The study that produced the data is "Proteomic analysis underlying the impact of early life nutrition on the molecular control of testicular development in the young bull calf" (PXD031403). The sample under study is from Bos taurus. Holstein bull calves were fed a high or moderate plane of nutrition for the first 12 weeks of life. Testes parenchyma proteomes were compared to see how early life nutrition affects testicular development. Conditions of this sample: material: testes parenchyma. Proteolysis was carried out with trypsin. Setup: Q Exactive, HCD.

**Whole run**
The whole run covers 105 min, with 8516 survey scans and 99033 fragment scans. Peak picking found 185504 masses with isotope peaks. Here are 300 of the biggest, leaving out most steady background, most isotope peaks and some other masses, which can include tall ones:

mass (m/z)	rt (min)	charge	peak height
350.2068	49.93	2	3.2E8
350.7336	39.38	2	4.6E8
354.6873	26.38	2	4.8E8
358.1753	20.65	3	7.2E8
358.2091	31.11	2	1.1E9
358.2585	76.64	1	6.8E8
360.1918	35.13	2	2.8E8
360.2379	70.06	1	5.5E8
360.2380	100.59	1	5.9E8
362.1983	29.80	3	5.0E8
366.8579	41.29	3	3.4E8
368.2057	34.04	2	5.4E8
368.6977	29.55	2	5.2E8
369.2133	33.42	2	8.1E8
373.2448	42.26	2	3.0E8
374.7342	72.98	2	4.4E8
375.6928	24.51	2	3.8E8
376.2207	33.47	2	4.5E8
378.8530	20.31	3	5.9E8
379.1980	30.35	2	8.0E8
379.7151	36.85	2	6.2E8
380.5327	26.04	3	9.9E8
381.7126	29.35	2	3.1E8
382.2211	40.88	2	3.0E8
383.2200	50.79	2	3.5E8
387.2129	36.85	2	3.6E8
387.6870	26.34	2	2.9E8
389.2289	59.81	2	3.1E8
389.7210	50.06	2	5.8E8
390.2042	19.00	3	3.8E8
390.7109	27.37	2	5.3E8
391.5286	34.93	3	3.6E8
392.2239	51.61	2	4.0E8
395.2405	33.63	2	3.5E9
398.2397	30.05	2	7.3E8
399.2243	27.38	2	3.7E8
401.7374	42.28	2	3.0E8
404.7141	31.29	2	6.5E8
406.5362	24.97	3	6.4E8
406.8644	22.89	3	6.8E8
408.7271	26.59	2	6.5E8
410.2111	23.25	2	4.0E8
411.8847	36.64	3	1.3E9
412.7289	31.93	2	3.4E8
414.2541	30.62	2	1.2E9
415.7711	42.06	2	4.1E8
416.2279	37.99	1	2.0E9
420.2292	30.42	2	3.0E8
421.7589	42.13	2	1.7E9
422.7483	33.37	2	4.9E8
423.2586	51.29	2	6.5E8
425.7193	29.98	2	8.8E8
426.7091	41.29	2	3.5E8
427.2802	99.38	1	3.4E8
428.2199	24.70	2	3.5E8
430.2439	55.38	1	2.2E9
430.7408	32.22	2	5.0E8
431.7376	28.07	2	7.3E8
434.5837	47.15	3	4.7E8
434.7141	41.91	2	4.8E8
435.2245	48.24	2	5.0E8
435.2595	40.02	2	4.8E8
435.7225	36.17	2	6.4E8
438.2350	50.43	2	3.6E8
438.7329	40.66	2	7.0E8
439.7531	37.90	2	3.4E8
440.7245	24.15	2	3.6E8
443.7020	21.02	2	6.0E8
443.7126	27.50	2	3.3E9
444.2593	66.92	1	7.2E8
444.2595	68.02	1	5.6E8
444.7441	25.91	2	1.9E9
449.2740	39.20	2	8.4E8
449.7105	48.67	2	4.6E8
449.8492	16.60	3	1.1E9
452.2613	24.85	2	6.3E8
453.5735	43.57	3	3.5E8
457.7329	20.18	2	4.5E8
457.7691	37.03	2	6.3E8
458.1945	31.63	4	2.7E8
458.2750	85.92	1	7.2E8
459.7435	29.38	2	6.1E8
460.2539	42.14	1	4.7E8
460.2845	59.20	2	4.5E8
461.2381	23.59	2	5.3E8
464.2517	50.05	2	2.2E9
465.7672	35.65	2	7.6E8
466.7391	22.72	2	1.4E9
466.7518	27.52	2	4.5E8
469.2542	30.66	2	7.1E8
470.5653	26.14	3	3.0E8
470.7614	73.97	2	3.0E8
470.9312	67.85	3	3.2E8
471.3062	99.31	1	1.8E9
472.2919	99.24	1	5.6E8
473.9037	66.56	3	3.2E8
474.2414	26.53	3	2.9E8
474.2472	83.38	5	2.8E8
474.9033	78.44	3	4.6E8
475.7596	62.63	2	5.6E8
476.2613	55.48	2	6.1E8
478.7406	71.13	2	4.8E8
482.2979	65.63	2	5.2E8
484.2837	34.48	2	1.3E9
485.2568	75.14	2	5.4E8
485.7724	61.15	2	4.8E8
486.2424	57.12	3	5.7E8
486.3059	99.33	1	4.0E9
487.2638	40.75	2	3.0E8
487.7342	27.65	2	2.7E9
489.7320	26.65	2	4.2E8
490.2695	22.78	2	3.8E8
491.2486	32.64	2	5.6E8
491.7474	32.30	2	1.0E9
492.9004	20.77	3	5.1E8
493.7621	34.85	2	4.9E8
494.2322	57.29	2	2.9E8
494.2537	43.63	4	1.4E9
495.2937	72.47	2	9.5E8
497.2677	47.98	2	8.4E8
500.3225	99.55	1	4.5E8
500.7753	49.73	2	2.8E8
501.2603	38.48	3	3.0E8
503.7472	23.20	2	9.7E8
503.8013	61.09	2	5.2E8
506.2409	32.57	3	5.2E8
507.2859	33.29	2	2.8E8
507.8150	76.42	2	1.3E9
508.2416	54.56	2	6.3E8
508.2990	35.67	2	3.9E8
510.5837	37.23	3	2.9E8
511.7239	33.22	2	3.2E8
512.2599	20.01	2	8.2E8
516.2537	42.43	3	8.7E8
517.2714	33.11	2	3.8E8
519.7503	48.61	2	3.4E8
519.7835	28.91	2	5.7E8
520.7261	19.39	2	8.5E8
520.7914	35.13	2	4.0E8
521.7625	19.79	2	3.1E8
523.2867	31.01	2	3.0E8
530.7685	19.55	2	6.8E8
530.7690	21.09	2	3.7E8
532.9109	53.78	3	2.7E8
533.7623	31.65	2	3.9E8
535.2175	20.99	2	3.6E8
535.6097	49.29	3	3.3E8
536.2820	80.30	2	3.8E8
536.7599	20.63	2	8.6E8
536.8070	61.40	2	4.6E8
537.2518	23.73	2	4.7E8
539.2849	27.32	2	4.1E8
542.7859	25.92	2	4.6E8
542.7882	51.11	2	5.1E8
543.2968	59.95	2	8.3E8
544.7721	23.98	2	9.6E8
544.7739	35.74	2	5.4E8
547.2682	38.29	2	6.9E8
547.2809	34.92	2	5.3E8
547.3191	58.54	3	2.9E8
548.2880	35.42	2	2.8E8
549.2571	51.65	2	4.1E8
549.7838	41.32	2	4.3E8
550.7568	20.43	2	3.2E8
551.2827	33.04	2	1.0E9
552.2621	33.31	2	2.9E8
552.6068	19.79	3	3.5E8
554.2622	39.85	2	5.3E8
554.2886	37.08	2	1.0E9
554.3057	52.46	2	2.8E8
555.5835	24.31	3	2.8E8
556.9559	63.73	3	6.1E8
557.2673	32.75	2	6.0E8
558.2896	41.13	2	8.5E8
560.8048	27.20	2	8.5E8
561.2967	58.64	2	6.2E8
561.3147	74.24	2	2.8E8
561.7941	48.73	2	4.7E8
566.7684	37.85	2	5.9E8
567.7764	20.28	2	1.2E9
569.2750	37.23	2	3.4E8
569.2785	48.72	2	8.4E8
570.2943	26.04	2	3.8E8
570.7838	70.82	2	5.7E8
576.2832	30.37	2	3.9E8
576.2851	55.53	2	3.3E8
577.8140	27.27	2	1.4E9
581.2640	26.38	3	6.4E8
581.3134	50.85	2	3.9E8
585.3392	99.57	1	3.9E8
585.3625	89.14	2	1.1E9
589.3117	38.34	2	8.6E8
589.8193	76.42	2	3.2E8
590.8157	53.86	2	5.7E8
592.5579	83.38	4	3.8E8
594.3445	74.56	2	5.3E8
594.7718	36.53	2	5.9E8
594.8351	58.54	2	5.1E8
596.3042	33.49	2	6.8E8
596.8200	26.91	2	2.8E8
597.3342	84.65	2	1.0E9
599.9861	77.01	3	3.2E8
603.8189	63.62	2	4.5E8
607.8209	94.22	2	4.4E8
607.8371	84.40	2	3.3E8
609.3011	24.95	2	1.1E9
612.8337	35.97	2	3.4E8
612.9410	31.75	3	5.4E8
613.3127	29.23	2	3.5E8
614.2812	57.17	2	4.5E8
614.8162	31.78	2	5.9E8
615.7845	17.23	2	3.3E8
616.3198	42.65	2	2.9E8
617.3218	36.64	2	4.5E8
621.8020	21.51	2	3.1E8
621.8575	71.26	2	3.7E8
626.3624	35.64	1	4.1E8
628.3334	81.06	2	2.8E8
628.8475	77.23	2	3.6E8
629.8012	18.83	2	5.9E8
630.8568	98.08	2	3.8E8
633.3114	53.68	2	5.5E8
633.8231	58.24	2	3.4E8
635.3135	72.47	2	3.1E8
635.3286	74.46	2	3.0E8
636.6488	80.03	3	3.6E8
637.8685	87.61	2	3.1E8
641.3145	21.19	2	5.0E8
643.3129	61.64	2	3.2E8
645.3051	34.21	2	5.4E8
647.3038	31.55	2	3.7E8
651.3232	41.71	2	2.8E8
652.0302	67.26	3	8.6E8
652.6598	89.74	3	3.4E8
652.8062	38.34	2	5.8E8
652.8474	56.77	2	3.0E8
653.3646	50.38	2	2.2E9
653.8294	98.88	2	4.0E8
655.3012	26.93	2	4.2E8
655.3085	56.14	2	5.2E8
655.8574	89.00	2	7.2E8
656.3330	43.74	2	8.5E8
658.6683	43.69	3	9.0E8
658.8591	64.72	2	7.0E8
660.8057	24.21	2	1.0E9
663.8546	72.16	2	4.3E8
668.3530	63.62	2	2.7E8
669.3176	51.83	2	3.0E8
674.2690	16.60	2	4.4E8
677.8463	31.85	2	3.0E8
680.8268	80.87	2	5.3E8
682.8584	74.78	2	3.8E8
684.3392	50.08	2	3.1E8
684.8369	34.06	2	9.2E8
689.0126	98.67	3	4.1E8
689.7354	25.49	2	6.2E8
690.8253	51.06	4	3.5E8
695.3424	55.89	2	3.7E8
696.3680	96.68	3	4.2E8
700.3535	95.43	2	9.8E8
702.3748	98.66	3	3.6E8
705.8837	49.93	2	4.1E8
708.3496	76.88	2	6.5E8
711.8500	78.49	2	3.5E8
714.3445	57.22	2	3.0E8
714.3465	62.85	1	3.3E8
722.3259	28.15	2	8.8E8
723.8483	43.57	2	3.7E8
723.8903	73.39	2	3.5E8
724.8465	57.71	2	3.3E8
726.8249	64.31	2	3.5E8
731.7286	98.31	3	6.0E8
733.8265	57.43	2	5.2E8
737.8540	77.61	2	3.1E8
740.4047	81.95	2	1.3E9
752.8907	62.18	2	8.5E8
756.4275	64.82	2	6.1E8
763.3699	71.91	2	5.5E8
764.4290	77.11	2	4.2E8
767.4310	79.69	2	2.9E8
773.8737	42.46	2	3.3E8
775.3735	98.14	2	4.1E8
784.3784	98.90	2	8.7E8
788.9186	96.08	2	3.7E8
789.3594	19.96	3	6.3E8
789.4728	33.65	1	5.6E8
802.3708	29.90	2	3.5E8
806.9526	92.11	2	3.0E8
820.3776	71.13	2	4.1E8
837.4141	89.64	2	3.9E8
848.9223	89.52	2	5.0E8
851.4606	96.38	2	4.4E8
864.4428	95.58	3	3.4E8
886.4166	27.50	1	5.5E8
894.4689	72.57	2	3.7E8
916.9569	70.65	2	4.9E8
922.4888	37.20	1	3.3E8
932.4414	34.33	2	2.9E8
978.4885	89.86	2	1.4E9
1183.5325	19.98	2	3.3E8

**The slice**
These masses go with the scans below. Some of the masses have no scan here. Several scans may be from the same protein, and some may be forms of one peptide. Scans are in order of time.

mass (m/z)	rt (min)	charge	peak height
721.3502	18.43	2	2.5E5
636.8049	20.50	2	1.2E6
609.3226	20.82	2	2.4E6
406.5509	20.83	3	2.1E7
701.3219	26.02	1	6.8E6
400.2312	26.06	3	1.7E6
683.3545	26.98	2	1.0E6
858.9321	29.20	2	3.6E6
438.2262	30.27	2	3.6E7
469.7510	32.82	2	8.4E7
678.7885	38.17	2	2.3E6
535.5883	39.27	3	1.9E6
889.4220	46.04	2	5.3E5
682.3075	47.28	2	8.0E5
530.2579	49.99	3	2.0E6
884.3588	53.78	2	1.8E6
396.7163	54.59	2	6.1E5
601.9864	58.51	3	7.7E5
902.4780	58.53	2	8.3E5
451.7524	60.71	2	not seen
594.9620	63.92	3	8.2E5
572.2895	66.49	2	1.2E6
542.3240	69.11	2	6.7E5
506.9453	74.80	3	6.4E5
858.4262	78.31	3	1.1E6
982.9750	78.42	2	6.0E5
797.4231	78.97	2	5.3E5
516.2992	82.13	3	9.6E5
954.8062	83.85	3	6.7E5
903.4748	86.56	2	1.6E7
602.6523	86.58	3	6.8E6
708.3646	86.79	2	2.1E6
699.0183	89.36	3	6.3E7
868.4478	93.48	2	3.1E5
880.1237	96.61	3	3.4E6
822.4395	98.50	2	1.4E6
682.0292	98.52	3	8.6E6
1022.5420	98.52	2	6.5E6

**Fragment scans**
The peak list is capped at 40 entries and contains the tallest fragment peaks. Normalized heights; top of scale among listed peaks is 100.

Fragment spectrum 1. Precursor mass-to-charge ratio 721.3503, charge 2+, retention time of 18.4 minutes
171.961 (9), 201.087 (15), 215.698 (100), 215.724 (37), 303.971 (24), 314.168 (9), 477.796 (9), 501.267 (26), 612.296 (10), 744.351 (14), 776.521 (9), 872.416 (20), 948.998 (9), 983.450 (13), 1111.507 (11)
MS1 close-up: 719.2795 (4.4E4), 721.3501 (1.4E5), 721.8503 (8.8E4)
Putative peptide: AELQQQDQPEQK - 90%
Source protein: Zinc finger homeobox protein 3 (ZFHX3, E1BPV9)
Fragment assignments: 501.267 -> y4, 744.351 -> y6, 872.416 -> y7, 201.087 -> b2, 314.168 -> b3, 612.296 -> y5-NH3, 983.450 -> y8-NH3, 1111.507 -> y9-NH3

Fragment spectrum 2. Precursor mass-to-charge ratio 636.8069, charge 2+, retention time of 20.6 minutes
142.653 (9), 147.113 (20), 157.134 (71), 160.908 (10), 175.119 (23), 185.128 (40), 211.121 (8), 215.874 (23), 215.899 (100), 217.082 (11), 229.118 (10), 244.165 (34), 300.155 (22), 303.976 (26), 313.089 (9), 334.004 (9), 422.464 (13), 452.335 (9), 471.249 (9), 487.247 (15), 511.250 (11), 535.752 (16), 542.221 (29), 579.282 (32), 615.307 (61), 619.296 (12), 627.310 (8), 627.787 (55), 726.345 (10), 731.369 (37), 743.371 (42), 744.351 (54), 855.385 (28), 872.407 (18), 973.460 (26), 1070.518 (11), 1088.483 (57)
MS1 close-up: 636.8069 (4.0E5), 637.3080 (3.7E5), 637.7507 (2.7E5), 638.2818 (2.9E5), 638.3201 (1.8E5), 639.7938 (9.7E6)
Putative peptide: ALDTQEGADQPK - 99%
Source protein: 6-phosphofructo-2-kinase/fructose-2,6-bisphosphatase 2 (PFKFB2, P26285)
Fragment assignments: 147.113 -> y1, 244.165 -> y2, 487.247 -> y4, 615.307 -> y6, 744.351 -> y7, 872.407 -> y8, 973.460 -> y9, 1088.483 -> y10, 185.128 -> b2, 300.155 -> b3, 726.345 -> y7-H2O, 855.385 -> y8-NH3, 511.250 -> b5-H2O, 157.134 -> a2, 217.082 -> internal DT, 229.118 -> internal LD

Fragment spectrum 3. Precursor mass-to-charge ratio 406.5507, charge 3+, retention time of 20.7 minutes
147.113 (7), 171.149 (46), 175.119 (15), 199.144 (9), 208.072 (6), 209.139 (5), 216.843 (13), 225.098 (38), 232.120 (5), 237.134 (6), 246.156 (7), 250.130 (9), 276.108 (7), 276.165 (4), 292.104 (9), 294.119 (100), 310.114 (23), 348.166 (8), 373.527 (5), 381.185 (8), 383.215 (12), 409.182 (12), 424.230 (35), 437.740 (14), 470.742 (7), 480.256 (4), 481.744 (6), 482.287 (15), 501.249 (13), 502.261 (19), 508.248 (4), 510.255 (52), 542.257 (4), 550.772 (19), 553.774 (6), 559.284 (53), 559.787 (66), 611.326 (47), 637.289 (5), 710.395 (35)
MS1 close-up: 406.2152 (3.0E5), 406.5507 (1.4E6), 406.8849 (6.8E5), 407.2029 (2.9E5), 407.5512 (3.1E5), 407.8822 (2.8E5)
Putative peptide: VVGDHVEVHAR - 99%
Source protein: Heat shock protein beta-6 (HSPB6, Q148F8)
Fragment assignments: 175.119 -> y1, 246.156 -> y2, 383.215 -> y3, 482.287 -> y4, 611.326 -> y5, 710.395 -> y6, 424.230 -> y7++, 481.744 -> y8++, 510.255 -> y9++, 559.787 -> y10++, 373.527 -> y10+++, 199.144 -> b2, 508.248 -> b5, 501.249 -> y9-H2O++, 171.149 -> a2, 480.256 -> a5, 209.139 -> internal HV-CO, 237.134 -> internal HV, 310.114 -> internal GDH, 409.182 -> internal VGDH

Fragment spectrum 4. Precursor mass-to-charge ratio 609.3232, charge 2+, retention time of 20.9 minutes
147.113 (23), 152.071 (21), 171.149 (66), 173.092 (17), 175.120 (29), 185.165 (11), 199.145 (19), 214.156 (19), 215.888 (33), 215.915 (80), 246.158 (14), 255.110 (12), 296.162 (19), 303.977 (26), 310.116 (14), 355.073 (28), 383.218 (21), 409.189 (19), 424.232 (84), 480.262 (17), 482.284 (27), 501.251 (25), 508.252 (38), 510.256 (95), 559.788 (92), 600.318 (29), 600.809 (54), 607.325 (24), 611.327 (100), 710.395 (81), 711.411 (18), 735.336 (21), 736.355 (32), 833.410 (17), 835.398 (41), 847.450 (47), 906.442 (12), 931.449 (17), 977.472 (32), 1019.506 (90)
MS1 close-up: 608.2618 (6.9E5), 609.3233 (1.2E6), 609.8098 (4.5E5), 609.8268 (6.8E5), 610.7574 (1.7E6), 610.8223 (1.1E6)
Same neutral mass as scan 3, at another charge and at about the same time. Shared peaks include that scan's y2, y3, y4, y5, y6, y7++, y9++ and y10++.
Putative peptide: VVGDHVEVHAR - 99%
Source protein: Heat shock protein beta-6 (HSPB6, Q148F8)
Fragment assignments: 175.120 -> y1, 246.158 -> y2, 383.218 -> y3, 482.284 -> y4, 611.327 -> y5, 710.395 -> y6, 847.450 -> y7, 424.232 -> y7++, 1019.506 -> y9, 510.256 -> y9++, 559.788 -> y10++, 199.145 -> b2, 508.252 -> b5, 607.325 -> b6, 736.355 -> b7, 501.251 -> y9-H2O++, 171.149 -> a2, 600.318 -> prec-H2O++, 600.809 -> prec-NH3++, 310.116 -> internal GDH

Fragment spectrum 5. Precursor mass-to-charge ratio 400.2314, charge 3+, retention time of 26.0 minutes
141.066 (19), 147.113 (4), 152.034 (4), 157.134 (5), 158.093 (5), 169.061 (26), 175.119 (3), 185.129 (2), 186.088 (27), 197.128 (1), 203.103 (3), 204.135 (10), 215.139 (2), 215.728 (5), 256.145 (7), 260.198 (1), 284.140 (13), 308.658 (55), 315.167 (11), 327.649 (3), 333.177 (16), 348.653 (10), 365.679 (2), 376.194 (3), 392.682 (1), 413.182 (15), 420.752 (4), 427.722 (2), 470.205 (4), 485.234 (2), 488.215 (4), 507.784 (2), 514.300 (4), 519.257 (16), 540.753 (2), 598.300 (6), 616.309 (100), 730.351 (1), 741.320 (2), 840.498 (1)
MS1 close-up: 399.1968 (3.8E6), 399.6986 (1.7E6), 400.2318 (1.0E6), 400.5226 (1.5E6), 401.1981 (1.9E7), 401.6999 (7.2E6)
Putative peptide: ALSSPTKPIER - 90%
Source protein: Proteasome subunit beta type-10 (PSMB10, Q3T0T1)
Fragment assignments: 175.119 -> y1, 514.300 -> y4, 840.498 -> y7, 420.752 -> y7++, 507.784 -> y9++, 185.129 -> b2, 158.093 -> y1-NH3, 157.134 -> a2
Probable second peptide in the scan: ANPWEGK, charge 2, m/z 401.20; its peaks: 147.113 -> y1, 186.088 -> b2, 204.135 -> y2, 333.177 -> y3, 519.257 -> y4, 616.309 -> y5, 730.351 -> y6

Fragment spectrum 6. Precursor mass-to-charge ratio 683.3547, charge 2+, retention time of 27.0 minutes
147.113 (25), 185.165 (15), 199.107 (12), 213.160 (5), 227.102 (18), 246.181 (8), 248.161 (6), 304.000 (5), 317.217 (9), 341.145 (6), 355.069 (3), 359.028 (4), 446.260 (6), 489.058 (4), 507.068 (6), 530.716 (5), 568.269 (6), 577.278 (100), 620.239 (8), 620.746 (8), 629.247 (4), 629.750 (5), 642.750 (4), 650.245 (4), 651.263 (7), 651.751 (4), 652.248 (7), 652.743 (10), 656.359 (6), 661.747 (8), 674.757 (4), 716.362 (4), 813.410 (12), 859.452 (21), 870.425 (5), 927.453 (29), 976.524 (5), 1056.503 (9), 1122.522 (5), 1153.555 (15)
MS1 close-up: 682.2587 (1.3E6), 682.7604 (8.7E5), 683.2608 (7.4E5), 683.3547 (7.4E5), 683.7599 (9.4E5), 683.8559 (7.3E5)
Putative peptide: VIPEGGPPQNETK - 99%
Source protein: Mediator of DNA damage checkpoint protein 1 (MDC1, E1BI26)
Fragment assignments: 147.113 -> y1, 248.161 -> y2, 716.362 -> y6, 813.410 -> y7, 870.425 -> y8, 927.453 -> y9, 1056.503 -> y10, 1153.555 -> y11, 577.278 -> y11++, 213.160 -> b2, 568.269 -> y11-H2O++, 185.165 -> a2, 199.107 -> internal PE-CO, 227.102 -> internal PE, 341.145 -> internal PEGG

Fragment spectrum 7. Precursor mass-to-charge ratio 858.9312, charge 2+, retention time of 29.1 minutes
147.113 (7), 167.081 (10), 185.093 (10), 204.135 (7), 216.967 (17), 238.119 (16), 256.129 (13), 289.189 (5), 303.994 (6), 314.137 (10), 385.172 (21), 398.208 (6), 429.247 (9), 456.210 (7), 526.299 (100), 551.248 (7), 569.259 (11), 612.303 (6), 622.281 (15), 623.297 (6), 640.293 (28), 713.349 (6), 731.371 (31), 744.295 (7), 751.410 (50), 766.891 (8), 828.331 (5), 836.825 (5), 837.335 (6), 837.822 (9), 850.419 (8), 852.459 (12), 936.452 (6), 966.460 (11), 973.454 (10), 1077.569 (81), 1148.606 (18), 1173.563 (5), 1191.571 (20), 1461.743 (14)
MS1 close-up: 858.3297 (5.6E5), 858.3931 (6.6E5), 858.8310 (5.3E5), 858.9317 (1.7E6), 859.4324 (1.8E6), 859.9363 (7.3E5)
Putative peptide: PSAPSEAPQTPGAPPQGK - 99%
Source protein: Doublesex and mab-3 related transcription factor 1 (DMRT1, C0LZJ1)
Fragment assignments: 147.113 -> y1, 204.135 -> y2, 429.247 -> y4, 526.299 -> y5, 751.410 -> y8, 852.459 -> y9, 1077.569 -> y11, 1148.606 -> y12, 1461.743 -> y15, 731.371 -> y15++, 766.891 -> y16++, 185.093 -> b2, 256.129 -> b3, 569.259 -> b6, 640.293 -> b7, 966.460 -> b10, 1191.571 -> b13, 167.081 -> b2-H2O, 238.119 -> b3-H2O, 551.248 -> b6-H2O, 622.281 -> b7-H2O, 1173.563 -> b13-H2O, 612.303 -> a7, 850.419 -> prec-NH3++, 314.137 -> internal PSE, 385.172 -> internal APSE

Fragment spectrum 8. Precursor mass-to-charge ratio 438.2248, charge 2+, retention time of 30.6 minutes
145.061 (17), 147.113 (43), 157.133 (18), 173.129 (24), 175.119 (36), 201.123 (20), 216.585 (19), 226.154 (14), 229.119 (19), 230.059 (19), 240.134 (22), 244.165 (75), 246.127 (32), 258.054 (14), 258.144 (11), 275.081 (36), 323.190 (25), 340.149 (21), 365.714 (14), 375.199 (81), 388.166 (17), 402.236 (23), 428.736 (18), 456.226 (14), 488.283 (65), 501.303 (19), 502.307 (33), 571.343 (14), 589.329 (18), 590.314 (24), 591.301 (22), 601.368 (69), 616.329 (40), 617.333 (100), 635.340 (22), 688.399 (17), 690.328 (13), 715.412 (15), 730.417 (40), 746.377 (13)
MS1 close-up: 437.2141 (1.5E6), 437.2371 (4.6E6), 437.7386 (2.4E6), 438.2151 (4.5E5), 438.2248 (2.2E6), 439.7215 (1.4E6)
Putative peptide: C(+57.02)NLIAER - 99%
Source protein: Doublesex and mab-3 related transcription factor 1 (DMRT1, C0LZJ1)
Fragment assignments: 175.119 -> y1, 375.199 -> y3, 488.283 -> y4, 601.368 -> y5, 715.412 -> y6, 275.081 -> b2, 388.166 -> b3, 258.054 -> b2-NH3
Probable second peptide in the scan: GSLDVSAPK, charge 2, m/z 437.24; its peaks: 145.061 -> b2, 147.113 -> y1, 244.165 -> y2, 258.144 -> b3, 402.236 -> y4, 501.303 -> y5, 616.329 -> y6

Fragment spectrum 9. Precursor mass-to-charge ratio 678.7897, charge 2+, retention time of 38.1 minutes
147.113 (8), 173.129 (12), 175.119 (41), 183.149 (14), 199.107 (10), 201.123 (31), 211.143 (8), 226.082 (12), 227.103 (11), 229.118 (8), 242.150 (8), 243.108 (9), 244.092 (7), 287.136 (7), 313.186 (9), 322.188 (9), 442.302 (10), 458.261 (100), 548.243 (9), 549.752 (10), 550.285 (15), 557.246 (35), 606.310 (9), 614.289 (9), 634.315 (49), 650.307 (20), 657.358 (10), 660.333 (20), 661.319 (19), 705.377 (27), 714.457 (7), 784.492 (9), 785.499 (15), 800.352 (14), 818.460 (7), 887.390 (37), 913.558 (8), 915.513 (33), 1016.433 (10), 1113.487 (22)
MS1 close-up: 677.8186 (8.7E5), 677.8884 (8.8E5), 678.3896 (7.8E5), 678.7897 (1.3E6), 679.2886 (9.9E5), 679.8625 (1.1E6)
Putative peptide: ENPESGEYEFR - 99%
Source protein: Mitochondrial import inner membrane translocase subunit Tim21 (TIMM21, Q3SZV6)
Fragment assignments: 175.119 -> y1, 322.188 -> y2, 614.289 -> y4, 800.352 -> y6, 887.390 -> y7, 1016.433 -> y8, 1113.487 -> y9, 557.246 -> y9++, 244.092 -> b2, 548.243 -> y9-H2O++, 226.082 -> b2-H2O

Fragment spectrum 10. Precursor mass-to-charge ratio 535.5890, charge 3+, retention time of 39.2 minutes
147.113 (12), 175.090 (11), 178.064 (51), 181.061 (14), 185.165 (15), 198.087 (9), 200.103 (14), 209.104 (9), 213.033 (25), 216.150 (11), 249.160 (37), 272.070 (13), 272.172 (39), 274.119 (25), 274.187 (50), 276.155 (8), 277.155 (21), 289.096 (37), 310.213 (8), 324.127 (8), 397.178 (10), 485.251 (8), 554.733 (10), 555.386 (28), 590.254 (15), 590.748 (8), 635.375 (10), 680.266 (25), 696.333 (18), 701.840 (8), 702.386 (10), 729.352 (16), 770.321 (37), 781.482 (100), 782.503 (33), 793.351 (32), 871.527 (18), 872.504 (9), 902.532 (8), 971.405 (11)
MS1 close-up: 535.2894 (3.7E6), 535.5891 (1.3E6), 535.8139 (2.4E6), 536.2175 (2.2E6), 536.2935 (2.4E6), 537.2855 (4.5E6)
Putative peptide: MAASNM(+15.99)ELHALSTGR - 55%; else something unlisted - 45%
Source protein: Proteasome subunit beta type-10 (PSMB10, Q3T0T1), if the peptide is right
Fragment assignments: 701.840 -> y13++, 274.119 -> b3, 175.090 -> a2

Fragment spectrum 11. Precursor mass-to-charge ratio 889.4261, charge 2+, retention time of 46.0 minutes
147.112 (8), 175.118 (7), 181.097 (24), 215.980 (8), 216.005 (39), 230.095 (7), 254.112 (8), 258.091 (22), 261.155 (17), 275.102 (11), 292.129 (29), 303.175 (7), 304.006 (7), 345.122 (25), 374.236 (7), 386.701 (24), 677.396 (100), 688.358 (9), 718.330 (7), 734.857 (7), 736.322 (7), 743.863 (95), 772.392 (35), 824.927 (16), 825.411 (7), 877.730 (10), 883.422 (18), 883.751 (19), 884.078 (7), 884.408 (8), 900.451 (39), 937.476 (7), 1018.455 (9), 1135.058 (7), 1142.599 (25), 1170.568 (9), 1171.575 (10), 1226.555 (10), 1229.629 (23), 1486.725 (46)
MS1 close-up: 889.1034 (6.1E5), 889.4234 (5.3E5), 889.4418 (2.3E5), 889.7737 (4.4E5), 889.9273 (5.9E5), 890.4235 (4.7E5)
Putative peptide: YQPC(+57.02)SPATQEELINK - 90%
Source protein: Elongation factor G, mitochondrial (GFM1, A0AAA9TGR1)
Fragment assignments: 147.112 -> y1, 261.155 -> y2, 374.236 -> y3, 1142.599 -> y10, 1229.629 -> y11, 1486.725 -> y13, 743.863 -> y13++, 292.129 -> b2, 734.857 -> y13-H2O++, 275.102 -> b2-NH3, 345.122 -> internal PC(+57.02)S

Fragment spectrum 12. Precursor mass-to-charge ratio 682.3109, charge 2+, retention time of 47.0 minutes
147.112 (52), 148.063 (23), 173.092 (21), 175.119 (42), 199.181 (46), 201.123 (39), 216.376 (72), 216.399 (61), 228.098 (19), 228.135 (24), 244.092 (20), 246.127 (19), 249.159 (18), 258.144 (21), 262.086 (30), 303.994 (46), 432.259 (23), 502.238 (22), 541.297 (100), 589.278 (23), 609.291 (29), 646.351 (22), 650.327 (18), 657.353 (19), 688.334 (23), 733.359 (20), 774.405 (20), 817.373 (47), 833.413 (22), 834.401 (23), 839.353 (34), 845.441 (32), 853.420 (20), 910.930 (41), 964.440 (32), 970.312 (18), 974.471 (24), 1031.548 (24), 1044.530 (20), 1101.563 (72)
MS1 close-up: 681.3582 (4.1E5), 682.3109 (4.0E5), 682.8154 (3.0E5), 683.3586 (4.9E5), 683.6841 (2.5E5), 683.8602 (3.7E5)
Putative peptide: GDLNFEM(+15.99)PPAEK - 80%; else something unlisted - 20%
Source protein: Mediator of DNA damage checkpoint protein 1 (MDC1, E1BI26), if the peptide is right
Fragment assignments: 147.112 -> y1, 541.297 -> y5, 688.334 -> y6, 817.373 -> y7, 964.440 -> y8, 258.144 -> a3

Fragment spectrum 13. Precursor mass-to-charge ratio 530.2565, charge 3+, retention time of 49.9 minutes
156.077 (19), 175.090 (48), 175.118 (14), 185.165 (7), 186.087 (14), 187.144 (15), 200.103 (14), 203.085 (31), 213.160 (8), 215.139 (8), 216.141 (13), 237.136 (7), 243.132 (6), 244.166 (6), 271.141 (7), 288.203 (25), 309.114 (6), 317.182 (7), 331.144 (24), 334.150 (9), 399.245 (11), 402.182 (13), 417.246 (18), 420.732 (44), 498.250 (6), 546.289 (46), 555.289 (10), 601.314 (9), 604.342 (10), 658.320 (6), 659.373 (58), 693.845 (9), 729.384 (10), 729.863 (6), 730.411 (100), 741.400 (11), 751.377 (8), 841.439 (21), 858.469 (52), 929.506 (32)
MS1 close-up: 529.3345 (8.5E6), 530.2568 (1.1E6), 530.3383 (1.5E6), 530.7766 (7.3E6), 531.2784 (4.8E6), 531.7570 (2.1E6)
Putative peptide: MAASNMELHALSTGR - 90%
Source protein: Proteasome subunit beta type-10 (PSMB10, Q3T0T1)
Fragment assignments: 175.118 -> y1, 604.342 -> y6, 741.400 -> y7, 658.320 -> y12++, 693.845 -> y13++, 203.085 -> b2, 175.090 -> a2

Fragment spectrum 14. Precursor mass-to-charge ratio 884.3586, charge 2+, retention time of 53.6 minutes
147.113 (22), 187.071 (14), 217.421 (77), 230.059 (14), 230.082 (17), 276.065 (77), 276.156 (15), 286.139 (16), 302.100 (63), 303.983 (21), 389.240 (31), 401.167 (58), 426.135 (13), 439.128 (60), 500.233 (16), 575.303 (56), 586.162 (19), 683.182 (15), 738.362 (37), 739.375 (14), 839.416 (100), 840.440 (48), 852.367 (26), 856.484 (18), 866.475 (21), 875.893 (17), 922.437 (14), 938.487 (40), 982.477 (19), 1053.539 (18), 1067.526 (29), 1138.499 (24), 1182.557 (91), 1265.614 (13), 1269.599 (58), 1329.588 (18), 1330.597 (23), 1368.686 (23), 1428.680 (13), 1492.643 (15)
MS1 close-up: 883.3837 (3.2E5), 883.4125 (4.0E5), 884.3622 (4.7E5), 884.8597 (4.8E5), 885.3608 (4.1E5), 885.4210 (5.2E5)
Putative peptide: C(+57.02)DYM(+15.99)DEVTYGELEK - 99%
Source protein: Heterogeneous nuclear ribonucleoprotein U-like protein 2 (HNRNPUL2, E1BNQ9)
Fragment assignments: 147.113 -> y1, 276.156 -> y2, 389.240 -> y3, 575.303 -> y5, 738.362 -> y6, 839.416 -> y7, 938.487 -> y8, 1067.526 -> y9, 1182.557 -> y10, 1329.588 -> y11, 1492.643 -> y12, 276.065 -> b2, 439.128 -> b3, 586.162 -> b4, 683.182 -> b5-H2O, 187.071 -> internal GE, 426.135 -> internal DYM(+15.99), 1330.597 -> y11 isotope
Probable second peptide in the scan: DGEVVSEATQQQHEVL, charge 2, m/z 884.92; its peaks: 302.100 -> b3, 401.167 -> b4, 500.233 -> b5, 1053.539 -> y9, 1269.599 -> y11

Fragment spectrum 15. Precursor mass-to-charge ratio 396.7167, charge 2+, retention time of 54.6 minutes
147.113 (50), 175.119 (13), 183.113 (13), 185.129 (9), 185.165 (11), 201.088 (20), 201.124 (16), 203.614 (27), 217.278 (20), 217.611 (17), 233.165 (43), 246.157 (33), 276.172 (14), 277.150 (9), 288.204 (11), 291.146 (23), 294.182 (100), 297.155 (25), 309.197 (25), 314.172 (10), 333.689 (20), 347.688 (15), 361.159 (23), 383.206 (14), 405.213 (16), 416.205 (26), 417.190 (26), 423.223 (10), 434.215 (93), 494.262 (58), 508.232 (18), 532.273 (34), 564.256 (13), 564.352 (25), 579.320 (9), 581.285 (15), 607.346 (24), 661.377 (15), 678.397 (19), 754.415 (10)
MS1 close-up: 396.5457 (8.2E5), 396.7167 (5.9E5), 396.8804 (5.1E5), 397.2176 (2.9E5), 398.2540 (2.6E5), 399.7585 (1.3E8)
Putative peptide: FLSSPNK - 20%; else LFSSPNK - 5%; else SPKGEFK - 5%; else something unlisted - 70%
Source protein: Potassium voltage-gated channel subfamily B member 2 (KCNB2, Q4ZHA6), if the peptide is right
Fragment assignments (best match): 147.113 -> y1, 532.273 -> b5, 314.172 -> y6-H2O++, 233.165 -> a2

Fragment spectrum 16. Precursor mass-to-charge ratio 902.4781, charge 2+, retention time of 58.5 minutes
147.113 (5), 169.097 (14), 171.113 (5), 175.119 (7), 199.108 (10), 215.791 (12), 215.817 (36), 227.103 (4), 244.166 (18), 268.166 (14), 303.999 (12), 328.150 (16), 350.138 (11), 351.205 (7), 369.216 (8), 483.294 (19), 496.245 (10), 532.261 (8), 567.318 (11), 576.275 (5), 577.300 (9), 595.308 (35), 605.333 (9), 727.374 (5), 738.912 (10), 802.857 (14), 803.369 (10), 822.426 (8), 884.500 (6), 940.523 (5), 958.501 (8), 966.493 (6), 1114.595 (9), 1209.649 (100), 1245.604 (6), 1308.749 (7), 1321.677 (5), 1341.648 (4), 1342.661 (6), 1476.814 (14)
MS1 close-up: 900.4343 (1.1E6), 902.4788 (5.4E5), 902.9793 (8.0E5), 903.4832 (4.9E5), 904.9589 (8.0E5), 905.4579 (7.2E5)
Putative peptide: TPEPAVPTASELQPAAPK - 90%
Source protein: Mediator of DNA damage checkpoint protein 1 (MDC1, E1BI26)
Fragment assignments: 147.113 -> y1, 244.166 -> y2, 483.294 -> y5, 940.523 -> y9, 1209.649 -> y12, 605.333 -> y12++, 1476.814 -> y15, 738.912 -> y15++, 199.108 -> b2, 328.150 -> b3, 496.245 -> b5, 595.308 -> b6, 1321.677 -> b13, 369.216 -> y4-NH3, 577.300 -> b6-H2O, 171.113 -> a2, 567.318 -> a6, 169.097 -> internal PA, 227.103 -> internal PE, 268.166 -> internal PAV

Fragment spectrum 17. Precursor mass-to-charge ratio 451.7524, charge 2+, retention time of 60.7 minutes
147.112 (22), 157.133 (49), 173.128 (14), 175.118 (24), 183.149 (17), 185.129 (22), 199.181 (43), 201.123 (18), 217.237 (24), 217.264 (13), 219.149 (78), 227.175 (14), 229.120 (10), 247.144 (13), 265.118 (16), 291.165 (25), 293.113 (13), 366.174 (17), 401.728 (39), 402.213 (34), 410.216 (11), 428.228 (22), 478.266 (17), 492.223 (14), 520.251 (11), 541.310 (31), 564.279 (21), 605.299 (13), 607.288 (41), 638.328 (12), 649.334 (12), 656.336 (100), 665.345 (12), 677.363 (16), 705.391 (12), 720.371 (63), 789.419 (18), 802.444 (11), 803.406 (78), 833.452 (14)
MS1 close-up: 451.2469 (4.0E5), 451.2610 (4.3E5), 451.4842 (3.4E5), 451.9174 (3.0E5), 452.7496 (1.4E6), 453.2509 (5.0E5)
Putative peptide: LDEVWIK - 65%; else LDLEERK - 15%; else LDREEIK - 10%
Source protein: Translation initiation factor IF-2, mitochondrial (MTIF2, P46198), if the peptide is right
Fragment assignments (best match): 147.112 -> y1, 789.419 -> y6, 229.120 -> b2, 201.123 -> a2

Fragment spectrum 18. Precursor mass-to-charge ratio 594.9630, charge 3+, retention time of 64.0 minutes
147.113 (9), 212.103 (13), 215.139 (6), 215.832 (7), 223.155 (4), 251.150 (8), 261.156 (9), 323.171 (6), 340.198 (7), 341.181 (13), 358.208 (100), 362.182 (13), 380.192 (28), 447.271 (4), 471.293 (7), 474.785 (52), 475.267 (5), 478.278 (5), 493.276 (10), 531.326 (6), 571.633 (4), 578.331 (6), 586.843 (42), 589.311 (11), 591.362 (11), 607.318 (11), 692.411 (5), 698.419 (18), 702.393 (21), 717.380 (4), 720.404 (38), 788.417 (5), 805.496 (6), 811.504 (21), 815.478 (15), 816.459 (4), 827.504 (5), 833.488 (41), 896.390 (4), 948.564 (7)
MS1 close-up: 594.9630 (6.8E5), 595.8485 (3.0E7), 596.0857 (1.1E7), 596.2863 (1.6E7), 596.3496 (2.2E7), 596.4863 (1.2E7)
Putative peptide: C(+57.02)HELDLQVAALQEEK - 90%
Source protein: Hook microtubule tethering protein 3 (HOOK3, A0A3Q1LTM2)
Fragment assignments: 147.113 -> y1, 717.380 -> y6, 788.417 -> y7, 896.390 -> b7

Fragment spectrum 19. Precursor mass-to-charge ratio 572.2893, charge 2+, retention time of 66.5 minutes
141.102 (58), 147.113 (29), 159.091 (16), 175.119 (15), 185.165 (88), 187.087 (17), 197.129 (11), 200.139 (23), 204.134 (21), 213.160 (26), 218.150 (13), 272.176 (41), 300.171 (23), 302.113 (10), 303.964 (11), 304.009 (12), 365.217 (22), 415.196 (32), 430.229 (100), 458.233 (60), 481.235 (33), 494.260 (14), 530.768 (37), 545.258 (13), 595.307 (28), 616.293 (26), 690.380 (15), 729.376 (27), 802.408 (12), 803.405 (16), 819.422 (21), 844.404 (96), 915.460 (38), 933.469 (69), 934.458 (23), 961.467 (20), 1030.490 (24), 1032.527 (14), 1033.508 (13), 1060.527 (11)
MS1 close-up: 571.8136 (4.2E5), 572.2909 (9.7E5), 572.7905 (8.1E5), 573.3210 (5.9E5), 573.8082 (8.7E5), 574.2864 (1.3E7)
Putative peptide: IWDLADPEGK - 99%
Source protein: Epidermal growth factor receptor substrate 15-like 1 (EPS15L1, A0A3Q1MMI6)
Fragment assignments: 147.113 -> y1, 204.134 -> y2, 430.229 -> y4, 545.258 -> y5, 616.293 -> y6, 729.376 -> y7, 844.404 -> y8, 1030.490 -> y9, 300.171 -> b2, 415.196 -> b3, 272.176 -> a2, 159.091 -> imm W

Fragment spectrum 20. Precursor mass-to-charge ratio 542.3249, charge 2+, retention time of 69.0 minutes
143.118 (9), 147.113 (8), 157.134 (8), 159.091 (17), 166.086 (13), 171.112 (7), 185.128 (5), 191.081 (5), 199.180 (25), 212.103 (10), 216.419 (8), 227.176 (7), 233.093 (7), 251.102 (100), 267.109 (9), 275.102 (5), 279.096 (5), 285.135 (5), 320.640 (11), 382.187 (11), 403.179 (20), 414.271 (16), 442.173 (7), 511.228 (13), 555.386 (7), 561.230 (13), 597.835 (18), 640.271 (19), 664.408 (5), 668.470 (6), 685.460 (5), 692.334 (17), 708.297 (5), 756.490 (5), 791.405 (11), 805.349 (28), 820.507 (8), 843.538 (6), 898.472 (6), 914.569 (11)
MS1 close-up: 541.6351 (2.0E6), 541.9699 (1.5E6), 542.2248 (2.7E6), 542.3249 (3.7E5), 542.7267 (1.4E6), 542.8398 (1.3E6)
Putative peptide: DSNVLPVIVK - 90%
Source protein: Translation initiation factor IF-2, mitochondrial (MTIF2, P46198)
Fragment assignments: 147.113 -> y1, 555.386 -> y5, 668.470 -> y6

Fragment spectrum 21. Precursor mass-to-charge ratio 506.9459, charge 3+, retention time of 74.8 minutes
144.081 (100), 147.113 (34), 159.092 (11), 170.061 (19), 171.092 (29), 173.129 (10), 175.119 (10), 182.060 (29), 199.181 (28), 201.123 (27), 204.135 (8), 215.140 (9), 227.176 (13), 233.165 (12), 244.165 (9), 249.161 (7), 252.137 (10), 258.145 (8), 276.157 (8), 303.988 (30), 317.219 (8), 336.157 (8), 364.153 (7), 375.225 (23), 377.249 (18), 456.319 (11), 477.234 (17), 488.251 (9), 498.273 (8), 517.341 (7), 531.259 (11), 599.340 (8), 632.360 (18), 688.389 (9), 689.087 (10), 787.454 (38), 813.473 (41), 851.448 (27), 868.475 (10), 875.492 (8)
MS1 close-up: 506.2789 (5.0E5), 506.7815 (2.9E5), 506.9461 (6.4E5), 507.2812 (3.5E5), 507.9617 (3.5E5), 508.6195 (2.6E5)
Putative peptide: VGQM(+15.99)VLSGVDTVLGK - 90%
Source protein: Perilipin (PLIN3, Q3SX32)
Fragment assignments: 147.113 -> y1, 204.135 -> y2, 317.219 -> y3, 517.341 -> y5, 632.360 -> y6, 875.492 -> y9, 531.259 -> b5

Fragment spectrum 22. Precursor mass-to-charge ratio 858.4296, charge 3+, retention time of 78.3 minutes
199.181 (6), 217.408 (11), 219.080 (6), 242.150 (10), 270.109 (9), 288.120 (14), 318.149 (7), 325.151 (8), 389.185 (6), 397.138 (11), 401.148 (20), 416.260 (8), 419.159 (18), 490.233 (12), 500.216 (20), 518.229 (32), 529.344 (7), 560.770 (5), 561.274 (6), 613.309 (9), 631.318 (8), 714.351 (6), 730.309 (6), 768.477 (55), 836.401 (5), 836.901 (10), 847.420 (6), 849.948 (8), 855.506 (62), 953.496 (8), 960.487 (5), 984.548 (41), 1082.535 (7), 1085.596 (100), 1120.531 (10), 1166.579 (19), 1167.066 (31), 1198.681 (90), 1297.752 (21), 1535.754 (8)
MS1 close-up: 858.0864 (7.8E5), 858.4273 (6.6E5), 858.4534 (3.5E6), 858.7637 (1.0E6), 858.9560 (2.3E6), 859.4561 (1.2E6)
Putative peptide: LQGPEENAAKPEQVESQTLAMFR - 60%; else something unlisted - 40%
Source protein: Perilipin (PLIN3, Q3SX32), if the peptide is right
Fragment assignments: 953.496 -> y8, 1082.535 -> y9, 1535.754 -> y13, 960.487 -> y17++, 1166.579 -> y21++, 242.150 -> b2
Probable second peptide in the scan: EASMVITESPAALQLR, charge 2, m/z 858.45; its peaks: 288.120 -> b3, 416.260 -> y3, 419.159 -> b4, 518.229 -> b5, 529.344 -> y4, 631.318 -> b6, 768.477 -> y7, 855.506 -> y8, 984.548 -> y9, 1085.596 -> y10, 1198.681 -> y11, 1297.752 -> y12

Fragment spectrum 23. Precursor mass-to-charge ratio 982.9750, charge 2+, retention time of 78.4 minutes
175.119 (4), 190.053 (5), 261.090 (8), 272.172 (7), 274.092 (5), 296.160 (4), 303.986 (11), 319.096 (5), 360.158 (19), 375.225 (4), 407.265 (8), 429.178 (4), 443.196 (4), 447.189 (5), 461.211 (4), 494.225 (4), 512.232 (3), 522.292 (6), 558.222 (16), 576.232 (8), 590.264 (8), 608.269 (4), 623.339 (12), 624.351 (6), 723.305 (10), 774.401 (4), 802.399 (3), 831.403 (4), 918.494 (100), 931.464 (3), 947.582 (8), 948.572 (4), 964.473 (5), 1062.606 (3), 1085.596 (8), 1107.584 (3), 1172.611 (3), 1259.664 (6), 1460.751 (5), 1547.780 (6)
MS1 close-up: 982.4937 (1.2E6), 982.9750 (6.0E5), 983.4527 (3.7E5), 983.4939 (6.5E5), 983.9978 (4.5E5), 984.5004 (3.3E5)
Putative peptide: (+42.01)-M(+15.99)EVSGPEDDPLLAQLHR - 90%
Source protein: ATPase WRNIP1 (WRNIP1, A6QR70)
Fragment assignments: 175.119 -> y1, 947.582 -> y8, 1062.606 -> y9, 1460.751 -> y13, 1547.780 -> y14, 774.401 -> y14++, 190.053 -> b1, 319.096 -> b2

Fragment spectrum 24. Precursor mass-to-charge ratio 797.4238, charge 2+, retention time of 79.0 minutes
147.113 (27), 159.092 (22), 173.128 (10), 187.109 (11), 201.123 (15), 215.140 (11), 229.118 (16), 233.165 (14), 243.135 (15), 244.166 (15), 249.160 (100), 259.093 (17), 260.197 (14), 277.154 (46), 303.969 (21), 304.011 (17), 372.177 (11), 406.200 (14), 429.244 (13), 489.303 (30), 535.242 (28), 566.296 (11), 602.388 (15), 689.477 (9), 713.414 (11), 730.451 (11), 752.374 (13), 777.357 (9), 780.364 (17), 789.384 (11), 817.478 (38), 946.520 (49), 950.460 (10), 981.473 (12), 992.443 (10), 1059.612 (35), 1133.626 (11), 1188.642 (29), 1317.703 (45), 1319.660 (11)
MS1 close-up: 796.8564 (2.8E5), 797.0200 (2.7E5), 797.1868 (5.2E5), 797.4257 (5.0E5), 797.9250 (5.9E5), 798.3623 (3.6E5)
Putative peptide: YIEELESQITQLK - 99%
Source protein: ORC ubiquitin ligase 1 (OBI1, A7Z060)
Fragment assignments: 147.113 -> y1, 260.197 -> y2, 489.303 -> y4, 602.388 -> y5, 730.451 -> y6, 817.478 -> y7, 946.520 -> y8, 1059.612 -> y9, 1188.642 -> y10, 1317.703 -> y11, 277.154 -> b2, 406.200 -> b3, 535.242 -> b4, 777.357 -> b6, 992.443 -> b8, 713.414 -> y6-NH3, 249.160 -> a2, 215.140 -> internal IT, 243.135 -> internal IE, 259.093 -> internal EE, 372.177 -> internal IEE

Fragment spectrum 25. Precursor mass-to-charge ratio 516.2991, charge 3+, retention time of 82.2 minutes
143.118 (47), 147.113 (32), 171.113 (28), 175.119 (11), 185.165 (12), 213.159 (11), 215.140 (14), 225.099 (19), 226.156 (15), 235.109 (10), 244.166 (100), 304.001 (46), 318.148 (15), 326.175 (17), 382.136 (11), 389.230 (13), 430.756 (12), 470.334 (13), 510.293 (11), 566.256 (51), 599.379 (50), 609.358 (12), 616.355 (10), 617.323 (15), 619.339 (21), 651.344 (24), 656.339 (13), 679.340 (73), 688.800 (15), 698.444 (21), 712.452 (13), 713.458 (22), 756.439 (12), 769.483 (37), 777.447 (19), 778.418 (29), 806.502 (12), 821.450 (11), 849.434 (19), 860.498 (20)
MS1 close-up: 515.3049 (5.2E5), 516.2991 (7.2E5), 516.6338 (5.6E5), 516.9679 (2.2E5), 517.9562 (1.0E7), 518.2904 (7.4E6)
Putative peptide: AIHEDIVAVELLPK - 99%
Source protein: Exosome complex exonuclease RRP44 (DIS3, F1N1R4)
Fragment assignments: 147.113 -> y1, 244.166 -> y2, 470.334 -> y4, 599.379 -> y5, 698.444 -> y6, 769.483 -> y7, 566.256 -> b5, 679.340 -> b6, 778.418 -> b7, 226.156 -> y2-H2O, 651.344 -> a6, 510.293 -> prec-H2O+++, 143.118 -> internal VA-CO, 171.113 -> internal VA, 185.165 -> internal IV-CO, 213.159 -> internal IV, 382.136 -> internal HED

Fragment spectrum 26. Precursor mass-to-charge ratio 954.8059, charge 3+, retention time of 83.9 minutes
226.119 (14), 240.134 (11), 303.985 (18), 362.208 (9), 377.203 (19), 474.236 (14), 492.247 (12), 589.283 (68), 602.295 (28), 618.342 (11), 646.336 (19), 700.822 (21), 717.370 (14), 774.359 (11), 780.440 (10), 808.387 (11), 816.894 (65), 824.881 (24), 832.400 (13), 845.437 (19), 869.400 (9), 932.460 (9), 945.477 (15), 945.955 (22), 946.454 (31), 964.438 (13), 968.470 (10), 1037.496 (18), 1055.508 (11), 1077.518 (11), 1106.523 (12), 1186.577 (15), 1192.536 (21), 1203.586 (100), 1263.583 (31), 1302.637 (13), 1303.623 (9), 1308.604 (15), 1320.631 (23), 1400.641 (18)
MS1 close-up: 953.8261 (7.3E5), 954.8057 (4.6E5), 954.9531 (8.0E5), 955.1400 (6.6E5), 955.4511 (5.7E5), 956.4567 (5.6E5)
Putative peptide: ASVFSPPSSQDSGLVSLPSSSPIGNESTK - 60%; else something unlisted - 40%
Source protein: a variant or close relative of Doublesex and mab-3 related transcription factor 1 (DMRT1, C0LZJ1), if the peptide is right
Fragment assignments: 845.437 -> y8, 932.460 -> y9, 1106.523 -> y11, 1203.586 -> y12, 602.295 -> y12++, 492.247 -> b5, 240.134 -> b3-H2O, 474.236 -> b5-H2O

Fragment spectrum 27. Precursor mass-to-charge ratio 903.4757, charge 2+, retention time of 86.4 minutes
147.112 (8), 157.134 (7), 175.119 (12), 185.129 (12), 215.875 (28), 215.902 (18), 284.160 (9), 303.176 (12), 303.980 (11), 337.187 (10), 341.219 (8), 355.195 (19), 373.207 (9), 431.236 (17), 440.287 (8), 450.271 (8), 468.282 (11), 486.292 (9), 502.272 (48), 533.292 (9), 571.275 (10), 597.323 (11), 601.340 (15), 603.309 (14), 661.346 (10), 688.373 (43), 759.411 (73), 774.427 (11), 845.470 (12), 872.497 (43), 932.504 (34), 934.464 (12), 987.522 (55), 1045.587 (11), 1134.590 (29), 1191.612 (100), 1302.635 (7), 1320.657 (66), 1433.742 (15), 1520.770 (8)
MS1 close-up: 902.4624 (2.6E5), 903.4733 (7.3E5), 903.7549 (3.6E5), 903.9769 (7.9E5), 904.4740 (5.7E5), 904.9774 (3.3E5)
Putative peptide: LATSLEGFDIASVAQQR - 99%
Source protein: Perilipin (PLIN3, Q3SX32)
Fragment assignments: 175.119 -> y1, 303.176 -> y2, 431.236 -> y3, 502.272 -> y4, 601.340 -> y5, 688.373 -> y6, 759.411 -> y7, 872.497 -> y8, 987.522 -> y9, 1134.590 -> y10, 1191.612 -> y11, 1320.657 -> y12, 1433.742 -> y13, 1520.770 -> y14, 185.129 -> b2, 373.207 -> b4, 486.292 -> b5, 1302.635 -> y12-H2O, 355.195 -> b4-H2O, 468.282 -> b5-H2O, 597.323 -> b6-H2O, 157.134 -> a2

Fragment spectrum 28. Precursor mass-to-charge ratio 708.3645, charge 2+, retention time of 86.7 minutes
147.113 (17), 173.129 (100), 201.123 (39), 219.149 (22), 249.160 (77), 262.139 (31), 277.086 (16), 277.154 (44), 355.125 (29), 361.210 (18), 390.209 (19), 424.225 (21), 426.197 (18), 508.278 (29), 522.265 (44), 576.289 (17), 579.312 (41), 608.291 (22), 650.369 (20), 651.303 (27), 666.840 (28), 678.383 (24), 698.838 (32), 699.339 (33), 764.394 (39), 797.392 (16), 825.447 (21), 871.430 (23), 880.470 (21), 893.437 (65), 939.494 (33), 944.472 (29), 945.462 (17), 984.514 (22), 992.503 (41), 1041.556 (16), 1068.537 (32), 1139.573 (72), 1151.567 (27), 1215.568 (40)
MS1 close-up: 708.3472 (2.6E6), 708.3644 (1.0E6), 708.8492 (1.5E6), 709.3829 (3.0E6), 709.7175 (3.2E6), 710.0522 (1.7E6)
Putative peptide: YIFVELEPYSR - 99%
Source protein: Mitochondrial import inner membrane translocase subunit Tim21 (TIMM21, Q3SZV6)
Fragment assignments: 522.265 -> y4, 651.303 -> y5, 764.394 -> y6, 893.437 -> y7, 992.503 -> y8, 1139.573 -> y9, 277.154 -> b2, 424.225 -> b3, 249.160 -> a2
Probable second peptide in the scan: TVM(+15.99)ENFVAFVDK, charge 2, m/z 708.35; its peaks: 147.113 -> y1, 201.123 -> b2, 262.139 -> y2, 361.210 -> y3, 508.278 -> y4, 579.312 -> y5, 678.383 -> y6, 825.447 -> y7, 939.494 -> y8, 1068.537 -> y9, 1215.568 -> y10

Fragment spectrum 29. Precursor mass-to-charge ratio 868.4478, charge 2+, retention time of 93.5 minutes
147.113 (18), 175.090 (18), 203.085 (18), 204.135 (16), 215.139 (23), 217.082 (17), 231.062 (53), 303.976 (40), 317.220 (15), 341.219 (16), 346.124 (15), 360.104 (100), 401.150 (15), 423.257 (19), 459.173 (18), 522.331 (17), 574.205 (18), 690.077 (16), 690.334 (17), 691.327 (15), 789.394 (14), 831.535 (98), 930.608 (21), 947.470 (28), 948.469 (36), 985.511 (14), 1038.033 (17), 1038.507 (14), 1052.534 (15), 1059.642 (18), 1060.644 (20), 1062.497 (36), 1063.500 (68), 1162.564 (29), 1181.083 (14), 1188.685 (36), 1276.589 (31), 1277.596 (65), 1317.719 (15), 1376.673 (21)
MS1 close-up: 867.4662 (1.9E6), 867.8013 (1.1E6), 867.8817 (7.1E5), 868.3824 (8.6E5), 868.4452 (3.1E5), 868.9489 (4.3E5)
Putative peptide: MASEEEEVPLVVYLK - 99%
Source protein: Synaptopodin (SYNPO, E1BA93)
Fragment assignments: 147.113 -> y1, 423.257 -> y3, 522.331 -> y4, 831.535 -> y7, 930.608 -> y8, 1059.642 -> y9, 1188.685 -> y10, 1317.719 -> y11, 203.085 -> b2, 401.150 -> b4-H2O, 175.090 -> a2, 346.124 -> internal SEE, 1060.644 -> y9 isotope

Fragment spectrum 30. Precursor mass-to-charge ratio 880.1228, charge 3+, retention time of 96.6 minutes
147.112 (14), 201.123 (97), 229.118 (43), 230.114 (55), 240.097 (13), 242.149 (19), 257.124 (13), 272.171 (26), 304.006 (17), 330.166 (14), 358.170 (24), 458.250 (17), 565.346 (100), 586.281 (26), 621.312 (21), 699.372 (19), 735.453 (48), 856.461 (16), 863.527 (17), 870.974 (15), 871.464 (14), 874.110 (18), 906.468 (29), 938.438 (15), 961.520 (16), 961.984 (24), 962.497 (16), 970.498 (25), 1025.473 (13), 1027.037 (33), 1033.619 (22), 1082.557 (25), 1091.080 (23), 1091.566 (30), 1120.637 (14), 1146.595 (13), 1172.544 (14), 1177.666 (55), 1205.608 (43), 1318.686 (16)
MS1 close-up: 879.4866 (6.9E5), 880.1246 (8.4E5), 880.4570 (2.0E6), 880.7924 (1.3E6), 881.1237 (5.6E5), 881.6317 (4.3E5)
Putative peptide: DITQQLQ(+0.98)TTC(+57.02)ASLGSGLQGLPAHIK - 45%; else something unlisted - 55%
Source protein: Perilipin (PLIN3, Q3SX32), if the peptide is right
Fragment assignments: 147.112 -> y1, 565.346 -> y5, 735.453 -> y7, 1033.619 -> y10, 1120.637 -> y11, 1177.666 -> y12, 970.498 -> y19++, 1027.037 -> y20++, 1091.080 -> y21++, 1205.608 -> y23++, 229.118 -> b2, 330.166 -> b3, 586.281 -> b5, 699.372 -> b6, 961.984 -> y19-NH3++, 1082.557 -> y21-NH3++, 1146.595 -> y22-NH3++, 201.123 -> a2, 874.110 -> prec-H2O+++, 230.114 -> internal TQ, 242.149 -> internal QL, 257.124 -> internal QQ, 358.170 -> internal TQQ

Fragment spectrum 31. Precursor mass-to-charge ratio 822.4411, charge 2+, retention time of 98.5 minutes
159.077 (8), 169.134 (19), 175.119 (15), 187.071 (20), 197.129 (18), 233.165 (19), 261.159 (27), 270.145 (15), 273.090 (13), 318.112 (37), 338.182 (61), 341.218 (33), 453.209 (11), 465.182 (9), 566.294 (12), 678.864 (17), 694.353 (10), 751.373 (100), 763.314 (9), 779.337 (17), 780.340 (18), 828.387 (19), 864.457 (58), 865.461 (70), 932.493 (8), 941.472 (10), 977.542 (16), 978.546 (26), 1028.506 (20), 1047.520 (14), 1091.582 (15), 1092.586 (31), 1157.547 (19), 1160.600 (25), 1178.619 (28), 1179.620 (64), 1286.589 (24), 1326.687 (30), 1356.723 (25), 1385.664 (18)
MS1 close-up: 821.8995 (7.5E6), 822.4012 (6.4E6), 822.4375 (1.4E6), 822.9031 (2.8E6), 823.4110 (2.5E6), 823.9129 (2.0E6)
Putative peptide: TSVPVLDAELFMPPK - 90%
Source protein: Elongator complex protein 1 (ELP1, A0A3Q1M6R3)
Fragment assignments: 341.218 -> y3, 932.493 -> y8, 1047.520 -> y9, 1160.600 -> y10, 1356.723 -> y12, 678.864 -> y12++, 270.145 -> b3-H2O
Probable second peptide in the scan: LFVEESIYDEFVR, charge 2, m/z 823.41; its peaks: 175.119 -> y1, 261.159 -> b2, 828.387 -> y6, 941.472 -> y7, 1028.506 -> y8, 1157.547 -> y9, 1286.589 -> y10, 1385.664 -> y11

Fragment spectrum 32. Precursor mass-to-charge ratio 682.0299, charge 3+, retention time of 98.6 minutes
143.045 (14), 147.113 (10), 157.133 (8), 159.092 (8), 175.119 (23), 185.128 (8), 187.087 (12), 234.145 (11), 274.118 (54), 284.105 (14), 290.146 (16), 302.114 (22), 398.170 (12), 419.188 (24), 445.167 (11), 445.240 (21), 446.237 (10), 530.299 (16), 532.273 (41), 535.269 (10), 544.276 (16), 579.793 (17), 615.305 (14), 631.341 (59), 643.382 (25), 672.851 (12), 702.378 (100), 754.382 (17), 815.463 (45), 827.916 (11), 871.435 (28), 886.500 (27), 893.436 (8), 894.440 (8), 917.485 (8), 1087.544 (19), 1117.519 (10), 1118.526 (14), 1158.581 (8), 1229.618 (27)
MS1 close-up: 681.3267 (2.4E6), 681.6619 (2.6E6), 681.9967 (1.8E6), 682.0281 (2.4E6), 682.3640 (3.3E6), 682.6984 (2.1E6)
Putative peptide: LPFTALGSGQDAAIAVLEDR - 99%
Source protein: Proteasome subunit beta type-10 (PSMB10, Q3T0T1)
Fragment assignments: 175.119 -> y1, 290.146 -> y2, 419.188 -> y3, 532.273 -> y4, 631.341 -> y5, 702.378 -> y6, 815.463 -> y7, 886.500 -> y8, 530.299 -> b5, 643.382 -> b6, 1087.544 -> b11, 1158.581 -> b12, 1229.618 -> b13, 157.133 -> internal AL-CO, 185.128 -> internal AL

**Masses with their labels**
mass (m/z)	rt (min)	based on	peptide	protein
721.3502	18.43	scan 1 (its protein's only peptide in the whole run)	AELQQQDQPEQK	ZFHX3 (rests on one peptide)
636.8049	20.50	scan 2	ALDTQEGADQPK	PFKFB2
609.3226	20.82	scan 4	VVGDHVEVHAR	HSPB6
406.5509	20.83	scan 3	VVGDHVEVHAR	HSPB6
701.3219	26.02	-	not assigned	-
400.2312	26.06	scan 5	ALSSPTKPIER	PSMB10
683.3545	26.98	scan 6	VIPEGGPPQNETK	MDC1
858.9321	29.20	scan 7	PSAPSEAPQTPGAPPQGK	DMRT1
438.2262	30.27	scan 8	C(+57.02)NLIAER	DMRT1
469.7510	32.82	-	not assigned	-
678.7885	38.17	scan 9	ENPESGEYEFR	TIMM21
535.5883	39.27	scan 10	MAASNM(+15.99)ELHALSTGR (uncertain)	PSMB10, if the peptide is right
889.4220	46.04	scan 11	YQPC(+57.02)SPATQEELINK	GFM1
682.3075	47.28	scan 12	GDLNFEM(+15.99)PPAEK (uncertain)	MDC1, if the peptide is right
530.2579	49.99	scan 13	MAASNMELHALSTGR	PSMB10
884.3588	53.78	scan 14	C(+57.02)DYM(+15.99)DEVTYGELEK	HNRNPUL2
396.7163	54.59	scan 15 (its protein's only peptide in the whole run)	FLSSPNK (only a guess)	KCNB2, if the peptide is right (rests on one peptide)
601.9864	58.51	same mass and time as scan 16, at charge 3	TPEPAVPTASELQPAAPK	MDC1
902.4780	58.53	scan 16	TPEPAVPTASELQPAAPK	MDC1
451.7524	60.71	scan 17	LDEVWIK (uncertain)	MTIF2, if the peptide is right
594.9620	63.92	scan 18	C(+57.02)HELDLQVAALQEEK	HOOK3
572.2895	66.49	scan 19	IWDLADPEGK	EPS15L1
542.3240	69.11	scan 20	DSNVLPVIVK	MTIF2
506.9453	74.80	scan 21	VGQM(+15.99)VLSGVDTVLGK	PLIN3
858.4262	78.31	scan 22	LQGPEENAAKPEQVESQTLAMFR (uncertain)	PLIN3, if the peptide is right
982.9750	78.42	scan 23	(+42.01)-M(+15.99)EVSGPEDDPLLAQLHR	WRNIP1
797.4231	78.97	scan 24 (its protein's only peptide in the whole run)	YIEELESQITQLK	OBI1 (rests on one peptide)
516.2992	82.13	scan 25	AIHEDIVAVELLPK	DIS3
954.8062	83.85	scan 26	ASVFSPPSSQDSGLVSLPSSSPIGNESTK (uncertain)	a variant or close relative of DMRT1, if the peptide is right
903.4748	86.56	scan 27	LATSLEGFDIASVAQQR	PLIN3
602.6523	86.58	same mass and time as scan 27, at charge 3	LATSLEGFDIASVAQQR	PLIN3
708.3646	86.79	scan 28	YIFVELEPYSR	TIMM21
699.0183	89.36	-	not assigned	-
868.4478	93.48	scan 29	MASEEEEVPLVVYLK	SYNPO
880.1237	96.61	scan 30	DITQQLQ(+0.98)TTC(+57.02)ASLGSGLQGLPAHIK (only a guess)	PLIN3, if the peptide is right
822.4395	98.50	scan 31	TSVPVLDAELFMPPK	ELP1
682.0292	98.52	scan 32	LPFTALGSGQDAAIAVLEDR	PSMB10
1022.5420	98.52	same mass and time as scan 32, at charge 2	LPFTALGSGQDAAIAVLEDR	PSMB10

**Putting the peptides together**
- Scans 5, 13 and 32: 3 peptides of Proteasome subunit beta type-10 (PSMB10, Q3T0T1). These scans cover residues 97-111, 161-180 and 227-237 of its 273 residues. Scan 10 may belong here too.
- Scans 6 and 16: 2 peptides of Mediator of DNA damage checkpoint protein 1 (MDC1, E1BI26). These scans cover residues 811-823 and 1245-1262 of its 1925 residues. Scan 12 may belong here too.
- Scans 7 and 8: 2 peptides of Doublesex and mab-3 related transcription factor 1 (DMRT1, C0LZJ1). These scans cover residues 10-27 and 87-93 of its 357 residues. Scan 26 may belong here too.
- Scans 9 and 28: 2 peptides of Mitochondrial import inner membrane translocase subunit Tim21 (TIMM21, Q3SZV6). These scans cover residues 214-235 of its 244 residues.
- Scans 21 and 27: 2 peptides of Perilipin (PLIN3, Q3SX32). These scans cover residues 185-199 and 218-234 of its 438 residues. Scans 22 and 30 may belong here too.